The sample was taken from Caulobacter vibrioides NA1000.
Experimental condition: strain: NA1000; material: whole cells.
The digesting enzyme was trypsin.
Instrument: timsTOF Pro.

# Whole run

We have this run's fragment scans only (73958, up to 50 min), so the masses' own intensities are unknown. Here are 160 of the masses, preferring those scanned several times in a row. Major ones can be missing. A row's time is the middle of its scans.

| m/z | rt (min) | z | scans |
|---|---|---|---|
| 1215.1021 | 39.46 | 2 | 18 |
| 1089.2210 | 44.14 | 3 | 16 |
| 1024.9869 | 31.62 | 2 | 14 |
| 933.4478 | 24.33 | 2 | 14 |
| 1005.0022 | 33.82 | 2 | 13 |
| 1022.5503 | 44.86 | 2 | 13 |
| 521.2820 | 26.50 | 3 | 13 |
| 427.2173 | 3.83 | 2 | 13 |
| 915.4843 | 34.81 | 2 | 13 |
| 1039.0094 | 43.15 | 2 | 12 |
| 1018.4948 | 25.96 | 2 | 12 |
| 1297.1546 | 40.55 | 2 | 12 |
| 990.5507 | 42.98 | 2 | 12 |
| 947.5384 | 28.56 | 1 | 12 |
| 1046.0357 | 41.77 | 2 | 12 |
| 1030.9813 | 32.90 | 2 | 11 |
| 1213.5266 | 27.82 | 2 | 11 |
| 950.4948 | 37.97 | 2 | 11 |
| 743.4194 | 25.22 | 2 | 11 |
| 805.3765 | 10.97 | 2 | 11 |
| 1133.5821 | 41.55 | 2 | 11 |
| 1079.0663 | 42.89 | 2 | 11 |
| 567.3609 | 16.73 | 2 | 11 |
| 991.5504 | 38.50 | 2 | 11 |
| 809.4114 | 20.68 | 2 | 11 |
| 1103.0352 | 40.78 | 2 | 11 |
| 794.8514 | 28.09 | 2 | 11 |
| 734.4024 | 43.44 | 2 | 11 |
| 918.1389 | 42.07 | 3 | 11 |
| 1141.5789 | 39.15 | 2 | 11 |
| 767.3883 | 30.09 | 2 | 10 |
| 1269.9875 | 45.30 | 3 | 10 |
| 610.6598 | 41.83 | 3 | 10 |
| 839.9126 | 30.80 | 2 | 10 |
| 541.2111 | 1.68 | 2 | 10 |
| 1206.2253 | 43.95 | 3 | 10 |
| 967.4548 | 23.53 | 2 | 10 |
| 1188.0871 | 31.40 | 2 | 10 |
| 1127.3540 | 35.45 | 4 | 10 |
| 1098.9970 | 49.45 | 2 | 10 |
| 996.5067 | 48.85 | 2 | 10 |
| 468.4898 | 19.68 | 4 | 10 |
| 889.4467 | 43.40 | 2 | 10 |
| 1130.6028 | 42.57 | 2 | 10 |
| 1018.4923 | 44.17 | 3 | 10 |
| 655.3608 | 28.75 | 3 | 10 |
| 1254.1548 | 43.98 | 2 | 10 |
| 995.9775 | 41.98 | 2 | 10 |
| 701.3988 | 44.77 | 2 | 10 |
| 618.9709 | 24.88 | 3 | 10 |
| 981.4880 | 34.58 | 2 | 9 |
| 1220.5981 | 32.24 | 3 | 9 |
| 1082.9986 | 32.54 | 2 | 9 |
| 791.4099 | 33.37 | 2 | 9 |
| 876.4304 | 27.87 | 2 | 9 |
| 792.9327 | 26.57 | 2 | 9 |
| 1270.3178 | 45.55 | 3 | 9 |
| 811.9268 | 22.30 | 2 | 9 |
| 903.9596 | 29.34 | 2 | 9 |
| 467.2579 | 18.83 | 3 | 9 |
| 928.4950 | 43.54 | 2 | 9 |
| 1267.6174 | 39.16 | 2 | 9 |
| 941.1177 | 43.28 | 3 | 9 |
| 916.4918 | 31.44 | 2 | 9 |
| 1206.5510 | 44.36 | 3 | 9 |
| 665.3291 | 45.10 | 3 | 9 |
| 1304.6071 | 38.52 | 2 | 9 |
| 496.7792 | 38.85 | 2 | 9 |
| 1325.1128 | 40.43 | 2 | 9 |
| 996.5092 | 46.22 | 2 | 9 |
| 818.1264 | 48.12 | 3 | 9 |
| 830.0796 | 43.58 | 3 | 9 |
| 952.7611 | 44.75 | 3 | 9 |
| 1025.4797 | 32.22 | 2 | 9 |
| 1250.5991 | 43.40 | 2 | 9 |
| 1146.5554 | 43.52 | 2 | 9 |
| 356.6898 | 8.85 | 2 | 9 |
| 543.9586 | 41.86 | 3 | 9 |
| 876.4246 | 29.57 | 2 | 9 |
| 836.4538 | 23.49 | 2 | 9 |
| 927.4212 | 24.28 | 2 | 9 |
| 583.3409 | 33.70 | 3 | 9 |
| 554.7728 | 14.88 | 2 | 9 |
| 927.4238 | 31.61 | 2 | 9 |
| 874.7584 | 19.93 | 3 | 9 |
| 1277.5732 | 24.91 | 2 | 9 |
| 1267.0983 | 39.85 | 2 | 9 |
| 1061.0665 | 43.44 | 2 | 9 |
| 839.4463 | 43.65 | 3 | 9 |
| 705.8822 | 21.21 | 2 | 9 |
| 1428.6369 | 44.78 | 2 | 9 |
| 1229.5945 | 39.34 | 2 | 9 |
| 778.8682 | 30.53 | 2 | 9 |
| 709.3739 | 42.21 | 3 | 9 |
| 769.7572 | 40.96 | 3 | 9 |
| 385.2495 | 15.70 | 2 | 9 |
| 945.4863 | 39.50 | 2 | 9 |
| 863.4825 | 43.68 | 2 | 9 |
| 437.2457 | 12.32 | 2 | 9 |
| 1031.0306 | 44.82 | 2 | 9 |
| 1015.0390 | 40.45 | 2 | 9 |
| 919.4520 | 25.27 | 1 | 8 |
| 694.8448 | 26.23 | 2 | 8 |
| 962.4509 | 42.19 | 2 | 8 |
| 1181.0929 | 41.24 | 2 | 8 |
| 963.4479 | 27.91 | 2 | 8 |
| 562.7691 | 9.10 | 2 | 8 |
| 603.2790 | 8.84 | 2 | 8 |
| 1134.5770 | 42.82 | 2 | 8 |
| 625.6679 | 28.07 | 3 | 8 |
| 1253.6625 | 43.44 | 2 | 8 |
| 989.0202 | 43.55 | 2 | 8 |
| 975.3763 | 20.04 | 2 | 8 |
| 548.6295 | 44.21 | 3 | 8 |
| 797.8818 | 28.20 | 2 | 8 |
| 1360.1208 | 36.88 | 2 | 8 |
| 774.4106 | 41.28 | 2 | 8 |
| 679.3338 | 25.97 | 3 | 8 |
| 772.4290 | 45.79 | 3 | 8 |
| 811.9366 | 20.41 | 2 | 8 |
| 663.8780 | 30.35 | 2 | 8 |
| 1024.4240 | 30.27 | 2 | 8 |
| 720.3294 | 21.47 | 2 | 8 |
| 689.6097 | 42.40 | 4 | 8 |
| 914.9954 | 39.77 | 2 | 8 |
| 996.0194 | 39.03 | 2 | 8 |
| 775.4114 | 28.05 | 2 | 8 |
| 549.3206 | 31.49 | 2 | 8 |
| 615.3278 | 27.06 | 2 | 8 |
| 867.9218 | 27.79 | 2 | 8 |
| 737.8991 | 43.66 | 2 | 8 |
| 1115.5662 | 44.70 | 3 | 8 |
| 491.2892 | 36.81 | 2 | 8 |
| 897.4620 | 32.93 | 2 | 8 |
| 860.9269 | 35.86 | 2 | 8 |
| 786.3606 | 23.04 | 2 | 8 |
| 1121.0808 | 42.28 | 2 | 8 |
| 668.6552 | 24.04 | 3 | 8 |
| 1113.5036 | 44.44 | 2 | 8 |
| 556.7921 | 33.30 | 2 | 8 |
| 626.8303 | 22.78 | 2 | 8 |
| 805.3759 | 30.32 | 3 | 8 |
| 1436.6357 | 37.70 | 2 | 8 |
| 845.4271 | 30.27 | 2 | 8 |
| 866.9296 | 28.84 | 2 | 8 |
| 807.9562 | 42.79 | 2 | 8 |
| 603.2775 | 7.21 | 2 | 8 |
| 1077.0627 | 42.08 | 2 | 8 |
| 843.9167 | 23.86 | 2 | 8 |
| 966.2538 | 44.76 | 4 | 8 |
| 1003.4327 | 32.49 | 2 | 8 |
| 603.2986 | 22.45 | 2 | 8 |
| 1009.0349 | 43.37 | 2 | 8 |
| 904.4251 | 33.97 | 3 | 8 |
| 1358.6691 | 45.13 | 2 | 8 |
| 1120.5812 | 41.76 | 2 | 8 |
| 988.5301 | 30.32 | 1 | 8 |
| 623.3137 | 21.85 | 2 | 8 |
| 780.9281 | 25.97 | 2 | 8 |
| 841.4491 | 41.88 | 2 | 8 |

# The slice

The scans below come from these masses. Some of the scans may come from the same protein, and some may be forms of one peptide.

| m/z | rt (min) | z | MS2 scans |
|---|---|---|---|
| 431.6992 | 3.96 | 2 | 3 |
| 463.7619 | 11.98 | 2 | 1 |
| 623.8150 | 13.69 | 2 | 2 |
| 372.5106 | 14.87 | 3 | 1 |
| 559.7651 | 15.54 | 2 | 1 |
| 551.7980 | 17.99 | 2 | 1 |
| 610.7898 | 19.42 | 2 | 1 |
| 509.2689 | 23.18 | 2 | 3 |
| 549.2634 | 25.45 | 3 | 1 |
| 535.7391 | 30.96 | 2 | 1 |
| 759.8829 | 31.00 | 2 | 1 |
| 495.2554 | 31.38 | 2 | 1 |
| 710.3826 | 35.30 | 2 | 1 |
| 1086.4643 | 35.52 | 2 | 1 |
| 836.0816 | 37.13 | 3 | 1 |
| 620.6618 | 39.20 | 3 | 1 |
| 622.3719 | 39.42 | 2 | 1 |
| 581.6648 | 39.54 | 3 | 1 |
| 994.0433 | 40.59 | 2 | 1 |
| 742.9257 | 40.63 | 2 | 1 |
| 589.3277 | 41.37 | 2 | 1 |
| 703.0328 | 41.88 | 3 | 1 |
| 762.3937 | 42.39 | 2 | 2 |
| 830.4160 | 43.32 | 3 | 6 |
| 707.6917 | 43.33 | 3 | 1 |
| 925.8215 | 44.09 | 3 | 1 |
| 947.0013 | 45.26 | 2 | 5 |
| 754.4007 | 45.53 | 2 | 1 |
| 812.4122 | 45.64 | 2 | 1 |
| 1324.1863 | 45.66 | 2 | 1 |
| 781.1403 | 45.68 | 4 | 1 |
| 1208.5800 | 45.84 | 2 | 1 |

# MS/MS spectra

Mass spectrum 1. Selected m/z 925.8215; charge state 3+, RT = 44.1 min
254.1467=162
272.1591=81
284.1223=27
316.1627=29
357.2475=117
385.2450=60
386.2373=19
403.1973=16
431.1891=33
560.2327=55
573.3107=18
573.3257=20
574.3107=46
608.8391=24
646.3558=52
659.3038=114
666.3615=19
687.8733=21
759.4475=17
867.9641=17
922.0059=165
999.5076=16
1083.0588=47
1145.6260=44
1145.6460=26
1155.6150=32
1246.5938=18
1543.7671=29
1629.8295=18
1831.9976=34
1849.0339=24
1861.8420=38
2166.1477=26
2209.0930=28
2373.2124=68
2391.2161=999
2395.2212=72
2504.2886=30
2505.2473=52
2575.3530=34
Matched peaks: y_6 = 646.3558 | y_7 +I = 759.4475 | y_11 = 1145.6260 | y_11^2+ = 573.3257 | y_12^2+ +A = 608.8391 | y_14^2+ +TG = 687.8733 | y_19 = 1831.9976 | y_22^2+ +GFE = 1083.0588 | y_24 +PE = 2391.2161 | y_25 +I = 2504.2886 | y_26 +A = 2575.3530 | b_3 +VTA = 272.1591 | b_4 +I = 385.2450 | y_24-H2O = 2373.2124 | b_3-H2O = 254.1467 | a_4 = 357.2475 | int(PEG) = 284.1223 | int(PEGFE) = 560.2327 | int(PEGFEV) = 659.3038
Plausible peptides:
#1 VTAIPEGFEVIGTSTGAPFAAIANDAKK - probable
From: GMP synthase [glutamine-hydrolyzing] (guaA, B8GVI7)

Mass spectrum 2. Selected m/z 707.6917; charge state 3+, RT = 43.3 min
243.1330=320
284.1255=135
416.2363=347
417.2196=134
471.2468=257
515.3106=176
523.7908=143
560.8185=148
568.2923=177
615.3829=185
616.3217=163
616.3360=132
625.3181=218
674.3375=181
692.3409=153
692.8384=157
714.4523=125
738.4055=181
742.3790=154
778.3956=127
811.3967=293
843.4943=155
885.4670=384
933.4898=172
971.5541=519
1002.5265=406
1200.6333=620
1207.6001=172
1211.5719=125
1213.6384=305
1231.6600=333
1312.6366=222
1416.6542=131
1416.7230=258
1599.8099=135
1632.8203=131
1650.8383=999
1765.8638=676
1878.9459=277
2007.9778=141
Matched peaks: y_3 +QNR = 417.2196 | y_5 +AW = 674.3375 | y_6 +H = 811.3967 | y_11 = 1312.6366 | y_12^2+ +A = 692.3409 | y_15 +PAV = 1650.8383 | y_16 +D = 1765.8638 | y_17 +I = 1878.9459 | y_18 +E = 2007.9778 | b_2 +LE = 243.1330 | b_4 +ID = 471.2468 | b_5 +P = 568.2923 | b_7 +AV = 738.4055 | y_15-H2O = 1632.8203 | int(DPA) = 284.1255 | y_12^2+ 13C = 692.8384
Plausible peptides:
#1 LEIDPAVATSELAHAWQNR - secure
From: Glutaminase (glsA, B8GYE8)
Another precursor seems to contribute: MAAGLGAEVVVLER (2+), giving y_5 = 615.3829 | y_6 = 714.4523 | y_7 = 843.4943 | y_9 = 971.5541

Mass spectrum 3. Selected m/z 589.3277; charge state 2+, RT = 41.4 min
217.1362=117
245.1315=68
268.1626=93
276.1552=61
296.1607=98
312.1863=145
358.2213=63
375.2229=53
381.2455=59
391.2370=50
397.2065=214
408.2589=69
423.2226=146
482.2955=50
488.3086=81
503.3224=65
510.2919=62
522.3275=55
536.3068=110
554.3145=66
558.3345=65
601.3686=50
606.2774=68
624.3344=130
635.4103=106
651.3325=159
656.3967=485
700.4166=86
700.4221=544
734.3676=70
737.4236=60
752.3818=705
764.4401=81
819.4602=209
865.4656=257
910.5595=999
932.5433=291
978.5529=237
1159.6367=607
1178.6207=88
Matched peaks: y_2 +EK = 276.1552 | y_3 +F = 423.2226 | y_4 +L = 536.3068 | y_5 +D = 651.3325 | y_6 +T = 752.3818 | y_7 +I = 865.4656 | y_8 +L = 978.5529 | y_6-H2O = 734.3676 | b_3-NH3 = 296.1607 | b_4-H2O = 408.2589 | b_5-NH3 = 510.2919 | b_6-H2O = 624.3344 | b_7-H2O = 737.4236
Plausible peptides:
#1 QALITDLFEK - secure
From: Aminopeptidase N (CCNA_03680, A0A0H3CCT8)

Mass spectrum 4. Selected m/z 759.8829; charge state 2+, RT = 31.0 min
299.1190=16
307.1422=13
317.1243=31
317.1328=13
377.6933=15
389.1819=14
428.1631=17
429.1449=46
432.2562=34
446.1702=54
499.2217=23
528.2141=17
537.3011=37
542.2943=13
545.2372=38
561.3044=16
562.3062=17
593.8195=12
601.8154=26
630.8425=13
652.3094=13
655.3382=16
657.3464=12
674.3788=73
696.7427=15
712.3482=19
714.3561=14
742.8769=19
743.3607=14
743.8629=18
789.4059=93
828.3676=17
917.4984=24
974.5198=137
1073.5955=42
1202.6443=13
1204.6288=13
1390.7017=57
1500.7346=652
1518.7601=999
Matched peaks: y_4 = 432.2562 | y_5 +E = 561.3044 | y_6 +I = 674.3788 | y_7 +D = 789.4059 | y_8 +K = 917.4984 | y_9 +G = 974.5198 | y_10 +V = 1073.5955 | y_10^2+ = 537.3011 | y_11 +E = 1202.6443 | y_11^2+ = 601.8154 | y_13 +GM = 1390.7017 | b_3 +QGM = 317.1243 | b_4 +E = 446.1702 | b_5 +V = 545.2372 | y_6-NH3 = 657.3464 | b_3-H2O = 299.1190 | b_4-H2O = 428.1631 | b_4-NH3 = 429.1449 | b_5-NH3 = 528.2141 | b_7-H2O = 712.3482 | b_8-NH3 = 828.3676 | prec = 1518.7601
Plausible peptides:
#1 QGMEVGKDIESLGR - secure
From: ABC transporter permease protein (CCNA_02403, A0A0H3CC01)

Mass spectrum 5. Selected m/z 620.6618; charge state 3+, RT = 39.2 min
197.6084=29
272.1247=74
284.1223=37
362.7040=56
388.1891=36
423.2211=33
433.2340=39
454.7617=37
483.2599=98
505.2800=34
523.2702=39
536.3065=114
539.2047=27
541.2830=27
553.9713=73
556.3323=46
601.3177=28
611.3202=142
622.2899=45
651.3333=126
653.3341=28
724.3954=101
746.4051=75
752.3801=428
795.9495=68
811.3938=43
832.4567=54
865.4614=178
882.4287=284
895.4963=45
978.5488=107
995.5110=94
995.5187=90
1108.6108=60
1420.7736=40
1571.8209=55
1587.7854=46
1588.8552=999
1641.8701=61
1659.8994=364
Against scan 3, the neutral mass is about 682.32 Da heavier. Recurring here: scan 3's y_3, y_4, y_5, y_6, y_7 and y_8.
Matched peaks: y_3 +FEK = 423.2211 | y_4 +L = 536.3065 | y_5 +D = 651.3333 | y_6 +T = 752.3801 | y_7 +I = 865.4614 | y_7^2+ = 433.2340 | y_8 +L = 978.5488 | y_12 = 1420.7736 | y_13^2+ +A = 746.4051 | y_14 +P = 1588.8552 | y_15 +A = 1659.8994 | y_15^3+ = 553.9713 | b_3 +AEA = 272.1247 | b_8 = 811.3938 | b_9 +A = 882.4287 | b_10 +L = 995.5187 | b_11 +I = 1108.6108 | y_14-NH3 = 1571.8209 | y_15-H2O = 1641.8701 | int(PAD) = 284.1223
Plausible peptides:
#1 AEAPADKQALITDLFEK - secure
From: Aminopeptidase N (CCNA_03680, A0A0H3CCT8)

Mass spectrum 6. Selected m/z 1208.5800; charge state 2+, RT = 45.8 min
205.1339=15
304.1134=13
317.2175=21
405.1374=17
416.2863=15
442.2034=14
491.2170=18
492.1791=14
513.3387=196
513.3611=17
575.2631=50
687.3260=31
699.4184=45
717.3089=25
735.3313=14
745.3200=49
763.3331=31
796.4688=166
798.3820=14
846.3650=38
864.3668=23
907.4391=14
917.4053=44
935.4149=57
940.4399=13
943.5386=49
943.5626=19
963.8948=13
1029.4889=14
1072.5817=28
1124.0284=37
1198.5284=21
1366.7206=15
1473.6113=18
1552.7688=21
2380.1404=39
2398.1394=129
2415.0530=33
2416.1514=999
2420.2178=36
Matched peaks: y_3 +LGK = 317.2175 | y_4 +V = 416.2863 | y_5 +P = 513.3387 | y_6 +W = 699.4184 | y_7 +P = 796.4688 | y_8 +F = 943.5386 | y_9 +E = 1072.5817 | y_11 +FF = 1366.7206 | y_13 +AD = 1552.7688 | y_18^2+ = 1029.4889 | b_6 = 575.2631 | b_8 +GM = 763.3331 | b_9 +T = 864.3668 | b_10 +A = 935.4149 | b_14 = 1473.6113 | b_8-H2O = 745.3200 | b_9-H2O = 846.3650 | b_10-H2O = 917.4053 | a_8 = 735.3313 | prec = 2416.1514 | int(STD) = 304.1134
Plausible peptides:
#1 AVTSTDGMTADFFEFPWPVLGK - secure
From: GMP synthase [glutamine-hydrolyzing] (guaA, B8GVI7)

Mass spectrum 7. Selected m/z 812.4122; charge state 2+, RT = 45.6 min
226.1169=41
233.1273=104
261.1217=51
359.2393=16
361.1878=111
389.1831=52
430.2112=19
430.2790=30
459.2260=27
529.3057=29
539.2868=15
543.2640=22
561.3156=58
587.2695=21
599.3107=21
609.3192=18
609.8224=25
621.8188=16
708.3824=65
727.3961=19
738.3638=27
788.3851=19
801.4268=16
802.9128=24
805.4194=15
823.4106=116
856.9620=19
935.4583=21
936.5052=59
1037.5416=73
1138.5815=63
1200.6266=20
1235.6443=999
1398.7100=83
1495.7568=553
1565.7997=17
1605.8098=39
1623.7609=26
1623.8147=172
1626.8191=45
Matched peaks: y_3 +ALR = 359.2393 | y_4 +A = 430.2790 | y_5 +M = 561.3156 | y_6 +F = 708.3824 | y_7 +D = 823.4106 | y_8 +L = 936.5052 | y_9 +T = 1037.5416 | y_10 +T = 1138.5815 | y_11 +P = 1235.6443 | y_12 +Y = 1398.7100 | y_13 +P = 1495.7568 | b_3 +GAP = 226.1169 | b_4 +Y = 389.1831 | b_8 = 801.4268 | y_11-H2O^2+ = 609.3192 | y_11-NH3^2+ = 609.8224 | a_4 = 361.1878 | prec = 1623.8147 | int(PY-CO) = 233.1273 | int(PY) = 261.1217 | int(PYPT) = 459.2260
Plausible peptides:
#1 GAPYPTTLDFMAALR - secure
From: Aminopeptidase N (CCNA_03680, A0A0H3CCT8)

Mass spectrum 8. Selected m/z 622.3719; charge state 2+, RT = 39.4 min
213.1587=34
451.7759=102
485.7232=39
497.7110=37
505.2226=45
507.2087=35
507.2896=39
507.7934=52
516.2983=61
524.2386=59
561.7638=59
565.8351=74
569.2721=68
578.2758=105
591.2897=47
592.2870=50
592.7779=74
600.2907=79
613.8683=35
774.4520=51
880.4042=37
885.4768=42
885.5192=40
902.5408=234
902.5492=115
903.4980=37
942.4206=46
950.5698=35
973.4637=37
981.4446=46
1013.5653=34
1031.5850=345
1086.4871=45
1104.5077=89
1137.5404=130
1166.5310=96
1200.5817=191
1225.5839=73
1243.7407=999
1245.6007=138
Matched peaks: y_7 = 902.5492 | y_7^2+ = 451.7759 | y_8 +E = 1031.5850 | y_8^2+ = 516.2983 | y_9^2+ +V = 565.8351 | b_2 +LV = 213.1587 | b_8 = 950.5698 | y_7-NH3 = 885.5192 | y_8-H2O = 1013.5653 | y_8-H2O^2+ = 507.2896 | y_8-NH3^2+ = 507.7934 | prec-NH3^2+ = 613.8683 | prec = 1243.7407
Plausible peptides:
#1 LVEPLRELFK - probable
From: GMP synthase [glutamine-hydrolyzing] (guaA, B8GVI7)

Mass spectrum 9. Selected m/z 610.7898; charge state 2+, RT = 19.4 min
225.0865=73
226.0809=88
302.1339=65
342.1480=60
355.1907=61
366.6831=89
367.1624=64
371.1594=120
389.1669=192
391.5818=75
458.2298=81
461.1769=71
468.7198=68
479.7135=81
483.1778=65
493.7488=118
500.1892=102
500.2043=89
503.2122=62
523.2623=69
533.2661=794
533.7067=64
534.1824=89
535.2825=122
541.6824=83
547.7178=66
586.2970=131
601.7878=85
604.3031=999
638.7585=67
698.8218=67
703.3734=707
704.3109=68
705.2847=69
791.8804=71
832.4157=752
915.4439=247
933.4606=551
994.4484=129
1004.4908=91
Matched peaks: y_4 = 533.2661 | y_5 +A = 604.3031 | y_6 +V = 703.3734 | y_7 +E = 832.4157 | b_3 +ETA = 302.1339 | b_4 +S = 389.1669 | y_5-H2O = 586.2970 | b_4-H2O = 371.1594 | prec-H2O^2+ = 601.7878
Plausible peptides:
#1 ETASEVAEQTR - secure
From: DUF883 domain-containing protein (CA606_16930, A0A290N2K1)

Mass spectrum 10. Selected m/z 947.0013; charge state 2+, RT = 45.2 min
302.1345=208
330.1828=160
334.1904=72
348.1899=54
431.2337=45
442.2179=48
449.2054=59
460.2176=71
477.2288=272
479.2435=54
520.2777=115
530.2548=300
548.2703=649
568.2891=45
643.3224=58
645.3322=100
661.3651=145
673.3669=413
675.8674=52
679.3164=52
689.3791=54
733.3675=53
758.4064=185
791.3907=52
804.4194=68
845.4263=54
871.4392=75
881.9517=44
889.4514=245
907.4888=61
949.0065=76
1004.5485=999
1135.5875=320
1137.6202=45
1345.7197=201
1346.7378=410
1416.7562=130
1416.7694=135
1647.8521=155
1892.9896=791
Matched peaks: y_6 = 661.3651 | y_8 +FV = 907.4888 | y_9 +P = 1004.5485 | y_10 +M = 1135.5875 | y_10^2+ = 568.2891 | y_12 +PI = 1345.7197 | y_12^2+ = 673.3669 | y_13 +A = 1416.7694 | b_3 +FVT = 348.1899 | b_4 +E = 477.2288 | b_5 +A = 548.2703 | b_6 +P = 645.3322 | b_7 +I = 758.4064 | b_8 +M = 889.4514 | b_15 = 1647.8521 | b_3-H2O = 330.1828 | b_5-H2O = 530.2548 | b_8-H2O = 871.4392 | a_5 = 520.2777 | prec = 1892.9896 | int(TEA) = 302.1345
Plausible peptides:
#1 FVTEAPIMPFVSIQSAR - secure
From: Aminopeptidase N (CCNA_03680, A0A0H3CCT8)

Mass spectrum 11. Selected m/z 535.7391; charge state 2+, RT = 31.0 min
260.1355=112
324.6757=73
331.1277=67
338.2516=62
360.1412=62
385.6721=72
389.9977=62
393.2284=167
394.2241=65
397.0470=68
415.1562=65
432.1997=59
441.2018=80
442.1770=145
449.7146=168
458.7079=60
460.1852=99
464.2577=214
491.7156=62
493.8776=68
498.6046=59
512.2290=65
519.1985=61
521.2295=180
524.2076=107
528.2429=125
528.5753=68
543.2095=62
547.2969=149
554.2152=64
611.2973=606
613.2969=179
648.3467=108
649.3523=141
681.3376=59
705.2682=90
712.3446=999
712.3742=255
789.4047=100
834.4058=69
Matched peaks: y_3 +AFR = 393.2284 | y_4 +A = 464.2577 | y_5 +M(ox) = 611.2973 | y_6 +T = 712.3446 | y_7^2+ +W = 449.7146 | b_4 = 460.1852 | y_5-CH4SO = 547.2969 | y_6-CH4SO = 648.3467 | y_7-NH3^2+ = 441.2018 | b_4-H2O = 442.1770
Plausible peptides:
#1 GDWTM(ox)AAFR - secure
From: GMP synthase [glutamine-hydrolyzing] (guaA, B8GVI7)

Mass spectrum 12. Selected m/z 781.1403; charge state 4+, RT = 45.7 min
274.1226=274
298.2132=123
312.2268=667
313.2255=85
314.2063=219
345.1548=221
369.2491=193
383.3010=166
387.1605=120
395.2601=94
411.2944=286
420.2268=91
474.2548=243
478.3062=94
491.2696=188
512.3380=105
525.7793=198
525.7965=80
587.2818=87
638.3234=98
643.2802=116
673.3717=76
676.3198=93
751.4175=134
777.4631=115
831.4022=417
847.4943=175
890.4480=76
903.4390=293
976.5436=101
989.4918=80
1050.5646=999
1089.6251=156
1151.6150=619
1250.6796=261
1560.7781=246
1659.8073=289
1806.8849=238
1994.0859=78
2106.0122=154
Matched peaks: y_4 = 474.2548 | y_6 +SD = 676.3198 | y_9 +AGV = 903.4390 | b_5 = 643.2802 | b_15 = 1659.8073 | b_16 +F = 1806.8849 | b_19 +LGE = 2106.0122
Plausible peptides:
#1 DHYNIPLVHVDAGDLFLGELAGVSDPETK - probable
From: GMP synthase [glutamine-hydrolyzing] (guaA, B8GVI7)

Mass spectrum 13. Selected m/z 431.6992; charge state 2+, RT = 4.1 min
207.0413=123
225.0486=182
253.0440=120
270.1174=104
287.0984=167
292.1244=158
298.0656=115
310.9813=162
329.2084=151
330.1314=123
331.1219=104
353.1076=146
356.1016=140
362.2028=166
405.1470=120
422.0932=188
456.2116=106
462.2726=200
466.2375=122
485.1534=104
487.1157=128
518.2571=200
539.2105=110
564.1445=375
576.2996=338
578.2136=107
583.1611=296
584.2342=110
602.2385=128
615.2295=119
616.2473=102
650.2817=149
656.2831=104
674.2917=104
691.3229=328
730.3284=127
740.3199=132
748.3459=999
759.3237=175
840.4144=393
Matched peaks: y_5 = 576.2996 | y_6 +D = 691.3229 | y_7 +G = 748.3459 | b_3 +NGD = 287.0984 | y_6-NH3 = 674.2917 | y_7-H2O = 730.3284 | int(DNT) = 331.1219
Plausible peptides:
#1 NGDDNTVK - probable
From: Aminopeptidase N (CCNA_03680, A0A0H3CCT8)

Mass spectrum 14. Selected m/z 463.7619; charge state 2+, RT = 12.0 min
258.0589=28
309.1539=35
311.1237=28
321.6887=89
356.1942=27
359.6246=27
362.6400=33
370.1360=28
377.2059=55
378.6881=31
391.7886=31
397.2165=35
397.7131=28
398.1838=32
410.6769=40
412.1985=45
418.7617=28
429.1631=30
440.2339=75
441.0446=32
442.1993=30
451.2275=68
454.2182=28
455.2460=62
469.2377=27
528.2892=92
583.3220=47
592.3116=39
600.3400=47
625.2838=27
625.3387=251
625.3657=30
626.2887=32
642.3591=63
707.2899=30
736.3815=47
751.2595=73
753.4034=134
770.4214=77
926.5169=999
Matched peaks: y_8 = 770.4214 | b_4 = 440.2339 | y_8-NH3 = 753.4034 | prec-NH3^2+ = 455.2460 | prec = 926.5169
Plausible peptides:
#1 RDAPVGVGR - uncertain
From: Putative outer membrane protein CC_0351 (CC_0351, Q9AB80), if the peptide is right

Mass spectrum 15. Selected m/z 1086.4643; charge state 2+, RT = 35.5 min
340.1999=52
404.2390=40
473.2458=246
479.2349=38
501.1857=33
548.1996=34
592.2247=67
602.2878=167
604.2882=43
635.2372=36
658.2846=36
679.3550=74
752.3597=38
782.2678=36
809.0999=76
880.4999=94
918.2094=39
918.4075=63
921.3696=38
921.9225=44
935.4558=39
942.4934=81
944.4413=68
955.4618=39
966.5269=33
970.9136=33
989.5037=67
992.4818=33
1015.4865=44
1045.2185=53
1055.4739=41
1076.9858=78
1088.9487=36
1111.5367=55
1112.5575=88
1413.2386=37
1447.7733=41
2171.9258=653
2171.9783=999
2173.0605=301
Matched peaks: y_4 = 473.2458 | y_5 +E = 602.2878 | y_8 +ENV = 944.4413 | y_9 +A = 1015.4865 | b_5 = 548.1996 | b_6 +S = 635.2372 | b_7 +M(ox) = 782.2678 | prec = 2171.9258
Plausible peptides:
#1 SAMEESM(ox)LDFAENVEPNSR - probable
From: 2Fe-2S ferredoxin (fdxB, P37098)

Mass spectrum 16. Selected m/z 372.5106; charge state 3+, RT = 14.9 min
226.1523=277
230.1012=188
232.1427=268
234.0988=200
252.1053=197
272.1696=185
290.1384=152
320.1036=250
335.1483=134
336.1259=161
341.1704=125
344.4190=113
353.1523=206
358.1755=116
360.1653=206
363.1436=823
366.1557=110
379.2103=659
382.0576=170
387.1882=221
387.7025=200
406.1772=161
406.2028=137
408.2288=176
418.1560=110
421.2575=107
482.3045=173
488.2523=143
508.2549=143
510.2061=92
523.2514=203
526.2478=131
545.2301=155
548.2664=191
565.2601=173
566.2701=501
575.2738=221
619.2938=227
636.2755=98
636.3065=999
Matched peaks: y_2 +GR = 232.1427 | y_3 +F = 379.2103 | y_4 +E = 508.2549 | y_6 +AG = 636.3065 | y_7^2+ +H = 387.1882 | y_6-NH3 = 619.2938 | b_8-H2O^2+ = 360.1653
Plausible peptides:
#1 VEGGHAGEFGR - secure
From: GMP synthase [glutamine-hydrolyzing] (guaA, B8GVI7)

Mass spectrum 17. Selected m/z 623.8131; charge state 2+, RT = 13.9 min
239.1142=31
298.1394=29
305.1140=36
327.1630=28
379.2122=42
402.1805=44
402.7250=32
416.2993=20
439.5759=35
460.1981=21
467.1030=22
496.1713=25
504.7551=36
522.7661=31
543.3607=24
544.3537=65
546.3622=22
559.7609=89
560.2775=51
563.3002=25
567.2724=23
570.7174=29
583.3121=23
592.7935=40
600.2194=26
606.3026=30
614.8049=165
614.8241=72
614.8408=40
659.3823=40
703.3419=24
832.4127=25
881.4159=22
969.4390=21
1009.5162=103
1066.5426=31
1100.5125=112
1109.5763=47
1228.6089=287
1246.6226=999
Matched peaks: y_3 +IRK = 416.2993 | y_4 +Q = 544.3537 | y_5 +D = 659.3823 | y_8^2+ +YGE = 504.7551 | y_9 +T = 1109.5763 | b_2 +HT = 239.1142 | b_3 +Y = 402.1805 | b_9 = 1100.5125 | prec-H2O^2+ = 614.8049 | prec = 1246.6226
Plausible peptides:
#1 HTYGEDQIRK - secure
From: Aminopeptidase N (CCNA_03680, A0A0H3CCT8)

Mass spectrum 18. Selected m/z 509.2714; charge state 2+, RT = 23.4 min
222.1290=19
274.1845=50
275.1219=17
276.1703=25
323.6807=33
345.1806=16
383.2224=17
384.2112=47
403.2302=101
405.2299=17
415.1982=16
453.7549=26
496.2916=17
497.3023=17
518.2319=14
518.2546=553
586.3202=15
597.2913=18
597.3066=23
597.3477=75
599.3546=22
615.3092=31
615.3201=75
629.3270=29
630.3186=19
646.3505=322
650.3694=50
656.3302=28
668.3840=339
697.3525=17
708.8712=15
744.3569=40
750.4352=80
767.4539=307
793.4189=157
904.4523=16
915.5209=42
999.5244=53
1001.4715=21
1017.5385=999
Matched peaks: y_2 +VR = 274.1845 | y_3 +E = 403.2302 | y_4 +D = 518.2546 | y_5 +K = 646.3505 | y_5^2+ = 323.6807 | y_6 +F = 793.4189 | y_7^2+ +L = 453.7549 | b_5 = 615.3092 | b_6 +E = 744.3569 | y_5-NH3 = 629.3270 | b_5-H2O = 597.3066 | prec = 1017.5385
Plausible peptides:
#1 (pyro)-ELFKDEVR - probable
From: GMP synthase [glutamine-hydrolyzing] (guaA, B8GVI7)

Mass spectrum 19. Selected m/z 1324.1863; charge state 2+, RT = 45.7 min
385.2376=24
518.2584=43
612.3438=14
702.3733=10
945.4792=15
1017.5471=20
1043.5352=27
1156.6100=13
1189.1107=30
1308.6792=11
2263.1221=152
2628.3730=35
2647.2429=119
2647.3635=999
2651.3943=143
Compared with scan 1, the neutral mass is about 128.08 Da lighter. Recurring here: that scan's b_4. Shifted by that mass: scan 1's y_6 to 518.2584 (y_5 here), y_11 to 1017.5471 (y_10 here), y_24 to 2263.1221 (y_23 here).
Matched peaks: y_5 = 518.2584 | y_7 +AI = 702.3733 | y_10 +PFA = 1017.5471 | y_23 = 2263.1221 | b_4 = 385.2376 | b_10 = 1043.5352 | b_11 +I = 1156.6100 | prec = 2647.3635
Plausible peptides:
#1 VTAIPEGFEVIGTSTGAPFAAIANDAK - uncertain
From: GMP synthase [glutamine-hydrolyzing] (guaA, B8GVI7), if the peptide is right

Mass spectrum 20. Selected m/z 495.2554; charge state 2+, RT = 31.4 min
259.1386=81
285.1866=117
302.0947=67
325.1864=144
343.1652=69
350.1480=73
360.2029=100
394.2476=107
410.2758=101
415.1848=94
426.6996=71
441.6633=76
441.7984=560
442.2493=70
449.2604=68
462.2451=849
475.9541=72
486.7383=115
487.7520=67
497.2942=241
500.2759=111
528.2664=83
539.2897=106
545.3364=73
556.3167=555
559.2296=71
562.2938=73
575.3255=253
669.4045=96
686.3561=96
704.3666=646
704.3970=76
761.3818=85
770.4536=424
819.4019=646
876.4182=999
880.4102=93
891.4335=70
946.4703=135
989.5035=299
Matched peaks: y_3 +WTR = 462.2451 | y_4 +I = 575.3255 | y_5 +E = 704.3666 | y_6 +D = 819.4019 | y_7 +G = 876.4182 | b_4 = 415.1848 | b_5 +I = 528.2664 | y_2-NH3 = 259.1386 | y_5-H2O = 686.3561 | prec-NH3^2+ = 486.7383 | prec = 989.5035
Plausible peptides:
#1 LGDEIWTR - secure
From: Glutaminase (glsA, B8GYE8)

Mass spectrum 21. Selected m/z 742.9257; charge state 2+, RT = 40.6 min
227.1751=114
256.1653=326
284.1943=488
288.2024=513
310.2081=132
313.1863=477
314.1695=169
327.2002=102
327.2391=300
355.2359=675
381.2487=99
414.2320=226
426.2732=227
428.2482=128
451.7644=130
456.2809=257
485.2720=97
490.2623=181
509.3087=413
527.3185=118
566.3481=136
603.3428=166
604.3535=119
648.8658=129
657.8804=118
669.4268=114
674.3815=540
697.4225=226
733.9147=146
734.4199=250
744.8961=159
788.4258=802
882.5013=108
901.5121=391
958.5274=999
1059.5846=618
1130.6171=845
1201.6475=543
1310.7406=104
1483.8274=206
Matched peaks: y_2 +IR = 288.2024 | y_4 +SD = 490.2623 | y_5 +L = 603.3428 | y_6 +A = 674.3815 | y_7 +N = 788.4258 | y_8 +L = 901.5121 | y_9 +G = 958.5274 | y_10 +T = 1059.5846 | y_11 +A = 1130.6171 | y_12 +A = 1201.6475 | y_13^2+ +L = 657.8804 | b_3 +VAL = 284.1943 | b_4 +A = 355.2359 | b_5 +A = 426.2732 | b_6 +T = 527.3185 | b_8 +GL = 697.4225 | b_10 +NA = 882.5013 | b_14 = 1310.7406 | y_13-H2O^2+ = 648.8658 | b_6-H2O = 509.3087 | a_4 = 327.2391 | a_8 = 669.4268 | prec-H2O^2+ = 733.9147 | prec-NH3^2+ = 734.4199 | int(ALA) = 256.1653 | int(ALAA) = 327.2002
Plausible peptides:
#1 VALAATGLNALSDIR - secure
From: DNA polymerase III epsilon-like protein (CCNA_01591, A0A0H3C7T5)

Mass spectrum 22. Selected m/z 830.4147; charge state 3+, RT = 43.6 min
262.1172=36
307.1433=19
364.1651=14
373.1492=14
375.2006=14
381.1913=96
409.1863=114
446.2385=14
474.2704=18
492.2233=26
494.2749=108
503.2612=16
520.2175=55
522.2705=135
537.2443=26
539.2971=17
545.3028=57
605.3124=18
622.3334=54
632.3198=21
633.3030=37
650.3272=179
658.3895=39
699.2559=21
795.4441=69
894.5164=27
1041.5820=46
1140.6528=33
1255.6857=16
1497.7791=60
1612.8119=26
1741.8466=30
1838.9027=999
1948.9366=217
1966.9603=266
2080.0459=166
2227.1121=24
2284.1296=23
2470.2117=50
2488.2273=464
Matched peaks: none
Plausible peptides: no reliable match
Several fragments fit a peptide of similar m/z: GFGFIQPEDGGQDVFVHIAAVER (3+), giving b_3 = 262.1172 | b_4 = 409.1863 | y_4 = 474.2704 | b_5 = 522.2705 | y_5 = 545.3028 | b_6 = 650.3272 | y_6 = 658.3895 | y_7 = 795.4441 | y_8 = 894.5164 | y_9 = 1041.5820 | y_10 = 1140.6528 | y_11 = 1255.6857 | y_14 = 1497.7791 | y_15 = 1612.8119 | y_16 = 1741.8466 | y_17 = 1838.9027 | y_18 = 1966.9603 | y_19 = 2080.0459 | y_20 = 2227.1121 | y_21 = 2284.1296

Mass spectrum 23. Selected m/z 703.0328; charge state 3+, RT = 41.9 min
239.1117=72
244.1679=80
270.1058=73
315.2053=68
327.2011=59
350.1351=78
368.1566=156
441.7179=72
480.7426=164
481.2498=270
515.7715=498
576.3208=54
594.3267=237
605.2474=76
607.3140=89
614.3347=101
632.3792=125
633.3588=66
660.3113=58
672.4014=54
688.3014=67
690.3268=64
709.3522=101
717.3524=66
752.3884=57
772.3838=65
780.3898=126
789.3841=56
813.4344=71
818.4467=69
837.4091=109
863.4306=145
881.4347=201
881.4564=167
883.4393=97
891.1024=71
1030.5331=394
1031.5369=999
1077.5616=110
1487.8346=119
Matched peaks: y_2 +PK = 244.1679 | y_3 +A = 315.2053 | y_6 +AFV = 632.3792 | y_7 +W = 818.4467 | y_9 +PD = 1030.5331 | y_9^2+ = 515.7715 | b_2 +TH = 239.1117 | b_3 +E = 368.1566 | b_4 +I = 481.2498 | b_5 +I = 594.3267 | b_6 +D = 709.3522 | b_7 +A = 780.3898 | b_8 +T = 881.4347 | b_10 +PV = 1077.5616 | b_5-H2O = 576.3208 | b_8-H2O = 863.4306 | b_9-H2O^2+ = 480.7426
Plausible peptides:
#1 THEIIDATPVPDWAFVAPK - secure
From: Aminopeptidase N (CCNA_03680, A0A0H3CCT8)

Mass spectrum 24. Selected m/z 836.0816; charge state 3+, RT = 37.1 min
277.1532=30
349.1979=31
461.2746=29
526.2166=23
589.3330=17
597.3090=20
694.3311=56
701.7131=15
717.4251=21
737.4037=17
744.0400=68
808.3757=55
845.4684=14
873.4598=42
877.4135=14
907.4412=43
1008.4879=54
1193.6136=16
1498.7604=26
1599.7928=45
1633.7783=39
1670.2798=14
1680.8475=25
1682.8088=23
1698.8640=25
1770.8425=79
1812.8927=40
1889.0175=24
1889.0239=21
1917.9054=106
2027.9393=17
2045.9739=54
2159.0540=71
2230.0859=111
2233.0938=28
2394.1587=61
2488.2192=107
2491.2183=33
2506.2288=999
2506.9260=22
Matched peaks: y_6 = 694.3311 | y_7 +N = 808.3757 | y_8 +V = 907.4412 | y_9 +T = 1008.4879 | y_14 = 1633.7783 | y_15 +H = 1770.8425 | y_16 +F = 1917.9054 | y_17 +Q = 2045.9739 | y_18 +L = 2159.0540 | y_19 +A = 2230.0859 | b_2 +IY = 277.1532 | b_4 +AL = 461.2746 | b_5 +Q = 589.3330 | b_7 +FH = 873.4598 | b_12 = 1498.7604 | b_13 +T = 1599.7928 | b_14 +V = 1698.8640 | b_15 +N = 1812.8927 | y_15-NH3^2+ = 877.4135 | y_17-H2O = 2027.9393 | b_14-H2O = 1680.8475 | a_7 = 845.4684 | prec = 2506.2288
Plausible peptides:
#1 IYALQFHPEVYHTVNGPAMYR - secure
From: GMP synthase [glutamine-hydrolyzing] (guaA, B8GVI7)

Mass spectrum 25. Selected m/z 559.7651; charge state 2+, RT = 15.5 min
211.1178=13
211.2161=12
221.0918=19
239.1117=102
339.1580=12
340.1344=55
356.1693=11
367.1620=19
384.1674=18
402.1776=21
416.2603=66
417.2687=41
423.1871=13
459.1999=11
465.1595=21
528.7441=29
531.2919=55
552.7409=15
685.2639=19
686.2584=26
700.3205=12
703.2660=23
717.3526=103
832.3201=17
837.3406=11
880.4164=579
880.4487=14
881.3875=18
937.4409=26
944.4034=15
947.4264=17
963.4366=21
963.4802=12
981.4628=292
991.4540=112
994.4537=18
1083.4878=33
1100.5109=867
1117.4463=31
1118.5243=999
Compared with scan 17, this peptide measures about 128.10 Da lighter. Shared peaks include scan 17's b_2 and b_3. Shifted by that mass: that scan's y_4 to 416.2603 (y_3 here), y_5 to 531.2919 (y_4 here), y_9 to 981.4628 (y_8 here).
Matched peaks: y_3 +QIR = 416.2603 | y_4 +D = 531.2919 | y_6 +GE = 717.3526 | y_7 +Y = 880.4164 | y_8 +T = 981.4628 | b_2 +HT = 239.1117 | b_3 +Y = 402.1776 | b_4 +G = 459.1999 | b_6 +ED = 703.2660 | b_8 +QI = 944.4034 | y_6-NH3 = 700.3205 | y_8-H2O = 963.4366 | b_3-H2O = 384.1674 | b_6-H2O = 685.2639 | a_2 = 211.1178 | prec = 1118.5243 | int(YGED) = 465.1595
Plausible peptides:
#1 HTYGEDQIR - secure
From: Aminopeptidase N (CCNA_03680, A0A0H3CCT8)

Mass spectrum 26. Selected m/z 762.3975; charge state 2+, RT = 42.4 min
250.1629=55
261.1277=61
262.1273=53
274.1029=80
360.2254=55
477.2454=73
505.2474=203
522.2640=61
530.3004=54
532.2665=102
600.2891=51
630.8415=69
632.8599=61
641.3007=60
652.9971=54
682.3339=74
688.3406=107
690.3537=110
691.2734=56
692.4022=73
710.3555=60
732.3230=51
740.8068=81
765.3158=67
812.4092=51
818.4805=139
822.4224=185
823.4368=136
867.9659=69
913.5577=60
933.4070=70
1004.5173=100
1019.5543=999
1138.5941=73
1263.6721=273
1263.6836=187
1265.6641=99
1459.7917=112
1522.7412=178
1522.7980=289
Matched peaks: y_6 = 710.3555 | y_7 +I = 823.4368 | y_9 +PV = 1019.5543 | y_11 +PF = 1263.6721 | b_2 +LM(ox) = 261.1277 | b_4 +PF = 505.2474
Plausible peptides:
#1 LM(ox)PFPVIDVTYGR - probable
From: Putative outer membrane protein CC_0351 (CC_0351, Q9AB80)

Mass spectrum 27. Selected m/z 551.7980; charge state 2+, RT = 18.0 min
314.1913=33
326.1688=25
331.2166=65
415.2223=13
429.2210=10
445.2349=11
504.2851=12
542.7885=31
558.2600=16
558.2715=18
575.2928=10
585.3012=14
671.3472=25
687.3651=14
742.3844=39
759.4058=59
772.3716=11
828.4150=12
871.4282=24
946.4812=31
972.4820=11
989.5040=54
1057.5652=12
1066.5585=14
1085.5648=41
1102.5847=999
Matched peaks: y_2 +RR = 331.2166 | y_4 +ED = 575.2928 | y_6 +AL = 759.4058 | y_8 +TE = 989.5040 | b_4 = 415.2223 | b_7 +LED = 772.3716 | y_2-NH3 = 314.1913 | y_3-NH3 = 429.2210 | y_4-NH3 = 558.2600 | y_5-NH3 = 671.3472 | y_6-NH3 = 742.3844 | y_7-NH3 = 871.4282 | y_8-NH3 = 972.4820 | b_3-H2O = 326.1688 | prec-H2O^2+ = 542.7885 | prec = 1102.5847
Plausible peptides:
#1 LTEALEDRR - secure
From: ABC transporter permease protein (CCNA_02403, A0A0H3CC01)

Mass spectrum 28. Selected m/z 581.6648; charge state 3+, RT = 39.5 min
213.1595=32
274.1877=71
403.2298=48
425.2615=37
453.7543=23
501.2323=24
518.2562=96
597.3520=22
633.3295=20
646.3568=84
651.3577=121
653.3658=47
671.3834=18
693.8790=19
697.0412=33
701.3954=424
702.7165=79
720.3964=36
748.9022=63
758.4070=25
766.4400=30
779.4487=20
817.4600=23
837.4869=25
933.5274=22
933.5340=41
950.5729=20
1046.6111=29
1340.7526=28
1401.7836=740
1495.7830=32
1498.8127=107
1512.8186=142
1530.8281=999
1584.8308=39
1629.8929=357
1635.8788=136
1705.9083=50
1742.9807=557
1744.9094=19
Relative to scan 8, this peptide measures about 499.24 Da heavier. Shared peaks include scan 8's b_2 and b_8. Shifted by that mass, divided by the ion's charge: that scan's y_7 to 1401.7836 (y_11 here), y_7^2+ to 701.3954 (y_11^2+ here), y_8 to 1530.8281 (y_12 here).
Matched peaks: y_2 +VR = 274.1877 | y_3 +E = 403.2298 | y_4 +D = 518.2562 | y_5 +K = 646.3568 | y_7^2+ +LF = 453.7543 | y_11 = 1401.7836 | y_11^2+ = 701.3954 | y_12 +E = 1530.8281 | y_13 +V = 1629.8929 | b_2 +LV = 213.1595 | b_7 = 837.4869 | b_8 +L = 950.5729 | b_11 +FKD = 1340.7526 | y_4-NH3 = 501.2323 | y_12-H2O = 1512.8186 | b_8-NH3 = 933.5340 | prec = 1742.9807
Plausible peptides:
#1 LVEPLRELFKDEVR - secure
From: GMP synthase [glutamine-hydrolyzing] (guaA, B8GVI7)
Another precursor seems to contribute: FAEIVGAHGFTFIGPKPEHIR (4+), giving y_3 = 425.2615 | y_5 = 651.3577 | y_6 = 779.4487 | y_8 = 933.5274 | y_9 = 1046.6111 | y_13 = 1498.8127 | y_14 = 1635.8788

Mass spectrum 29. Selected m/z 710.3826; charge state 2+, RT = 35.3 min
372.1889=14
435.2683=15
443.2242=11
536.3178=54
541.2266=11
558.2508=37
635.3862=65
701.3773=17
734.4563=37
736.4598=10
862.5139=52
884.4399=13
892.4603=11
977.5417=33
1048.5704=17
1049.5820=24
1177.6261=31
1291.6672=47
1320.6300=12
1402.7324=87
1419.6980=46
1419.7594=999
Matched peaks: y_3 +LFR = 435.2683 | y_4 +T = 536.3178 | y_5 +V = 635.3862 | y_6 +V = 734.4563 | y_7 +Q = 862.5139 | y_8 +D = 977.5417 | y_9 +A = 1048.5704 | y_10 +E = 1177.6261 | y_11 +N = 1291.6672 | b_3 +KNE = 372.1889 | b_4 +A = 443.2242 | b_5 +D = 558.2508 | b_8 +QVV = 884.4399 | b_5-NH3 = 541.2266 | prec-H2O^2+ = 701.3773 | prec = 1419.7594
Plausible peptides:
#1 KNEADQVVTLFR - secure
From: GMP synthase [glutamine-hydrolyzing] (guaA, B8GVI7)

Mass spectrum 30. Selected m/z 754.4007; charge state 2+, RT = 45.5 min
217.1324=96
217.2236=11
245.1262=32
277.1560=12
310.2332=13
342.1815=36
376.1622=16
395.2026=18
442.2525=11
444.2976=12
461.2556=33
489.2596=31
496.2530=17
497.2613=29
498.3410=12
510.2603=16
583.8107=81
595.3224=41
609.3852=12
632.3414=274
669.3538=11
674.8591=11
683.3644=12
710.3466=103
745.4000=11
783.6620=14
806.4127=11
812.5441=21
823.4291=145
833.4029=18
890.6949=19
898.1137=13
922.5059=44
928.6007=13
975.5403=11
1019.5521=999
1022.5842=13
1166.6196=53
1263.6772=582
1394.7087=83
Against scan 26, this peptide measures about 15.99 Da lighter. Recurring here: that scan's y_6, y_7, y_9 and y_11. Moved by the same mass: scan 26's b_4 to 489.2596.
Matched peaks: y_3 +YGR = 395.2026 | y_4 +T = 496.2530 | y_5 +V = 595.3224 | y_6 +D = 710.3466 | y_7 +I = 823.4291 | y_8 +V = 922.5059 | y_9 +P = 1019.5521 | y_10 +F = 1166.6196 | y_10^2+ = 583.8107 | y_11 +P = 1263.6772 | y_11^2+ = 632.3414 | y_12 +M = 1394.7087 | b_3 +LMP = 342.1815 | b_4 +F = 489.2596 | y_7-NH3 = 806.4127 | a_4 = 461.2556 | prec-H2O^2+ = 745.4000 | int(PF-CO) = 217.1324 | int(PF) = 245.1262
Plausible peptides:
#1 LMPFPVIDVTYGR - secure
From: Putative outer membrane protein CC_0351 (CC_0351, Q9AB80)

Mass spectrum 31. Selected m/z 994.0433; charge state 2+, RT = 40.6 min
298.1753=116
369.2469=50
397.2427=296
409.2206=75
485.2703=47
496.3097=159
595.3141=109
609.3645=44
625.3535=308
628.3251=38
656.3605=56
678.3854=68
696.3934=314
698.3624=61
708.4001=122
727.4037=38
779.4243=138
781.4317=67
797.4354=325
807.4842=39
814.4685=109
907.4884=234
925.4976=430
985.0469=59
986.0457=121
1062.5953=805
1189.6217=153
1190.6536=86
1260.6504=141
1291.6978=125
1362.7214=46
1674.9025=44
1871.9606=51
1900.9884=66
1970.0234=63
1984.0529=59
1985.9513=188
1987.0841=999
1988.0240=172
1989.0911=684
Matched peaks: y_3 +AYR = 409.2206 | y_5 +SV = 595.3141 | y_6 +L = 708.4001 | y_7 +V = 807.4842 | y_10 +PSA = 1062.5953 | y_11 +Q = 1190.6536 | y_12 +T = 1291.6978 | y_13 +A = 1362.7214 | b_3 +SPI = 298.1753 | b_4 +V = 397.2427 | b_5 +V = 496.3097 | b_6 +E = 625.3535 | b_7 +A = 696.3934 | b_8 +T = 797.4354 | b_9 +Q = 925.4976 | b_7-H2O = 678.3854 | b_8-H2O = 779.4243 | b_9-H2O = 907.4884 | a_4 = 369.2469 | prec-H2O^2+ = 985.0469 | prec = 1987.0841
Plausible peptides:
#1 SPIVVEATQPSAVLSVAYR - secure
From: Putative outer membrane protein CC_0351 (CC_0351, Q9AB80)

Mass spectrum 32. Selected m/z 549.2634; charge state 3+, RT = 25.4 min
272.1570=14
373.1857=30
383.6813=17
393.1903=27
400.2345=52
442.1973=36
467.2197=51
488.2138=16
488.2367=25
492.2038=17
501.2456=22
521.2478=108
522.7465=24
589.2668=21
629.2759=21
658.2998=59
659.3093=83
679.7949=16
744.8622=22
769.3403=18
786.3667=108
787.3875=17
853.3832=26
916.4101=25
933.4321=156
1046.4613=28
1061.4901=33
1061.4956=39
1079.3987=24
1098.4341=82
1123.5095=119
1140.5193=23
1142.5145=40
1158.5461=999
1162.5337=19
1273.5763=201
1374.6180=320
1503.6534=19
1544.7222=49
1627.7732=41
Matched peaks: y_3 +MSR = 393.1903 | y_4 +Q = 521.2478 | y_5 +H = 658.2998 | y_6 +Q = 786.3667 | y_7 +F = 933.4321 | y_7^2+ = 467.2197 | y_8 +Q = 1061.4956 | y_9 +P = 1158.5461 | y_10 +D = 1273.5763 | y_11 +T = 1374.6180 | y_13 +GI = 1544.7222 | b_3 +TGI = 272.1570 | b_5 +TD = 488.2367 | y_6-NH3 = 769.3403 | y_7-NH3 = 916.4101 | int(PQF) = 373.1857 | int(DPQF) = 488.2138 | int(PQFQ) = 501.2456
Plausible peptides:
#1 TGITDPQFQHQMSR - secure
From: Alpha-methylacyl-CoA racemase (CCNA_01917, A0A0H3C7Q8)

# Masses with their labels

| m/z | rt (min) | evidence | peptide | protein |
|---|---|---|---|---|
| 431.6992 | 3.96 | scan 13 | NGDDNTVK | Aminopeptidase N (A0A0H3CCT8) |
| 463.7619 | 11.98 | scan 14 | RDAPVGVGR (only a guess) | CC_0351, if the peptide is right |
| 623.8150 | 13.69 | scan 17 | HTYGEDQIRK | Aminopeptidase N (A0A0H3CCT8) |
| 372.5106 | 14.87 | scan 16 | VEGGHAGEFGR | guaA |
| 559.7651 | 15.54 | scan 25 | HTYGEDQIR | Aminopeptidase N (A0A0H3CCT8) |
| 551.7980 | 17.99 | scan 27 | LTEALEDRR | ABC transporter permease protein (A0A0H3CC01) |
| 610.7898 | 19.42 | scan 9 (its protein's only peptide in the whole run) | ETASEVAEQTR | DUF883 domain-containing protein (A0A290N2K1) (rests on one peptide) |
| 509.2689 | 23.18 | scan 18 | (pyro)-ELFKDEVR | guaA |
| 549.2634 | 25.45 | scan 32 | TGITDPQFQHQMSR | Alpha-methylacyl-CoA racemase (A0A0H3C7Q8) |
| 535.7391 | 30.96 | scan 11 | GDWTM(ox)AAFR | guaA |
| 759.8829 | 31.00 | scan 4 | QGMEVGKDIESLGR | ABC transporter permease protein (A0A0H3CC01) |
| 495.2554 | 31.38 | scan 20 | LGDEIWTR | glsA |
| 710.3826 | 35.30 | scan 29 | KNEADQVVTLFR | guaA |
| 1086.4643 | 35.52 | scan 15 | SAMEESM(ox)LDFAENVEPNSR | fdxB |
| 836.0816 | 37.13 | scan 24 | IYALQFHPEVYHTVNGPAMYR | guaA |
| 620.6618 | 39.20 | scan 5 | AEAPADKQALITDLFEK | Aminopeptidase N (A0A0H3CCT8) |
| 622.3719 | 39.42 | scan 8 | LVEPLRELFK | guaA |
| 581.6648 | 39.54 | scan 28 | LVEPLRELFKDEVR | guaA |
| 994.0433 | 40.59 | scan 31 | SPIVVEATQPSAVLSVAYR | CC_0351 |
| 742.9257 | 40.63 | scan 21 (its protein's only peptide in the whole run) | VALAATGLNALSDIR | DNA polymerase III epsilon-like protein (A0A0H3C7T5) (rests on one peptide) |
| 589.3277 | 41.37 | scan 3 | QALITDLFEK | Aminopeptidase N (A0A0H3CCT8) |
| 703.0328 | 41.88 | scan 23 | THEIIDATPVPDWAFVAPK | Aminopeptidase N (A0A0H3CCT8) |
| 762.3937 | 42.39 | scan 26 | LM(ox)PFPVIDVTYGR | CC_0351 |
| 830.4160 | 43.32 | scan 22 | unknown | - |
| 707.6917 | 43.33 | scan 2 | LEIDPAVATSELAHAWQNR | glsA |
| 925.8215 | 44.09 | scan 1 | VTAIPEGFEVIGTSTGAPFAAIANDAKK | guaA |
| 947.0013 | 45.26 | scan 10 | FVTEAPIMPFVSIQSAR | Aminopeptidase N (A0A0H3CCT8) |
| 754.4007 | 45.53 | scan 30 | LMPFPVIDVTYGR | CC_0351 |
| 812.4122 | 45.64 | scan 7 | GAPYPTTLDFMAALR | Aminopeptidase N (A0A0H3CCT8) |
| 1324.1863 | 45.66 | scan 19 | VTAIPEGFEVIGTSTGAPFAAIANDAK (uncertain) | guaA, if the peptide is right |
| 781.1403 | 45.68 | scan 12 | DHYNIPLVHVDAGDLFLGELAGVSDPETK | guaA |
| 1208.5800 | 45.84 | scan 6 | AVTSTDGMTADFFEFPWPVLGK | guaA |

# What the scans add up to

- Scans 1, 6, 8, 11, 12, 16, 18, 24, 28 and 29: 10 peptides of GMP synthase [glutamine-hydrolyzing] (guaA, B8GVI7). These scans cover residues 100-110, 142-190, 201-209, 262-302, 367-380 and 469-490 of its 520 residues. Scan 19 may belong here too.
- Scans 2 and 20: 2 peptides of Glutaminase (glsA, B8GYE8). These scans cover residues 80-87 and 149-167 of its 306 residues.
- Scans 3, 5, 7, 10, 13, 17, 23 and 25: 8 peptides of Aminopeptidase N (CCNA_03680, A0A0H3CCT8). These scans cover residues 390-408, 821-837, 971-980, 1048-1079 and 1185-1192 of its 1195 residues.
- Scans 4 and 27: 2 peptides of ABC transporter permease protein (CCNA_02403, A0A0H3CC01). These scans cover residues 36-44 and 329-342 of its 371 residues.
- Scans 26, 30 and 31: 2 peptides of Putative outer membrane protein CC_0351 (CC_0351, Q9AB80). These scans cover residues 54-66 and 235-253 of its 254 residues. Scan 14 may belong here too.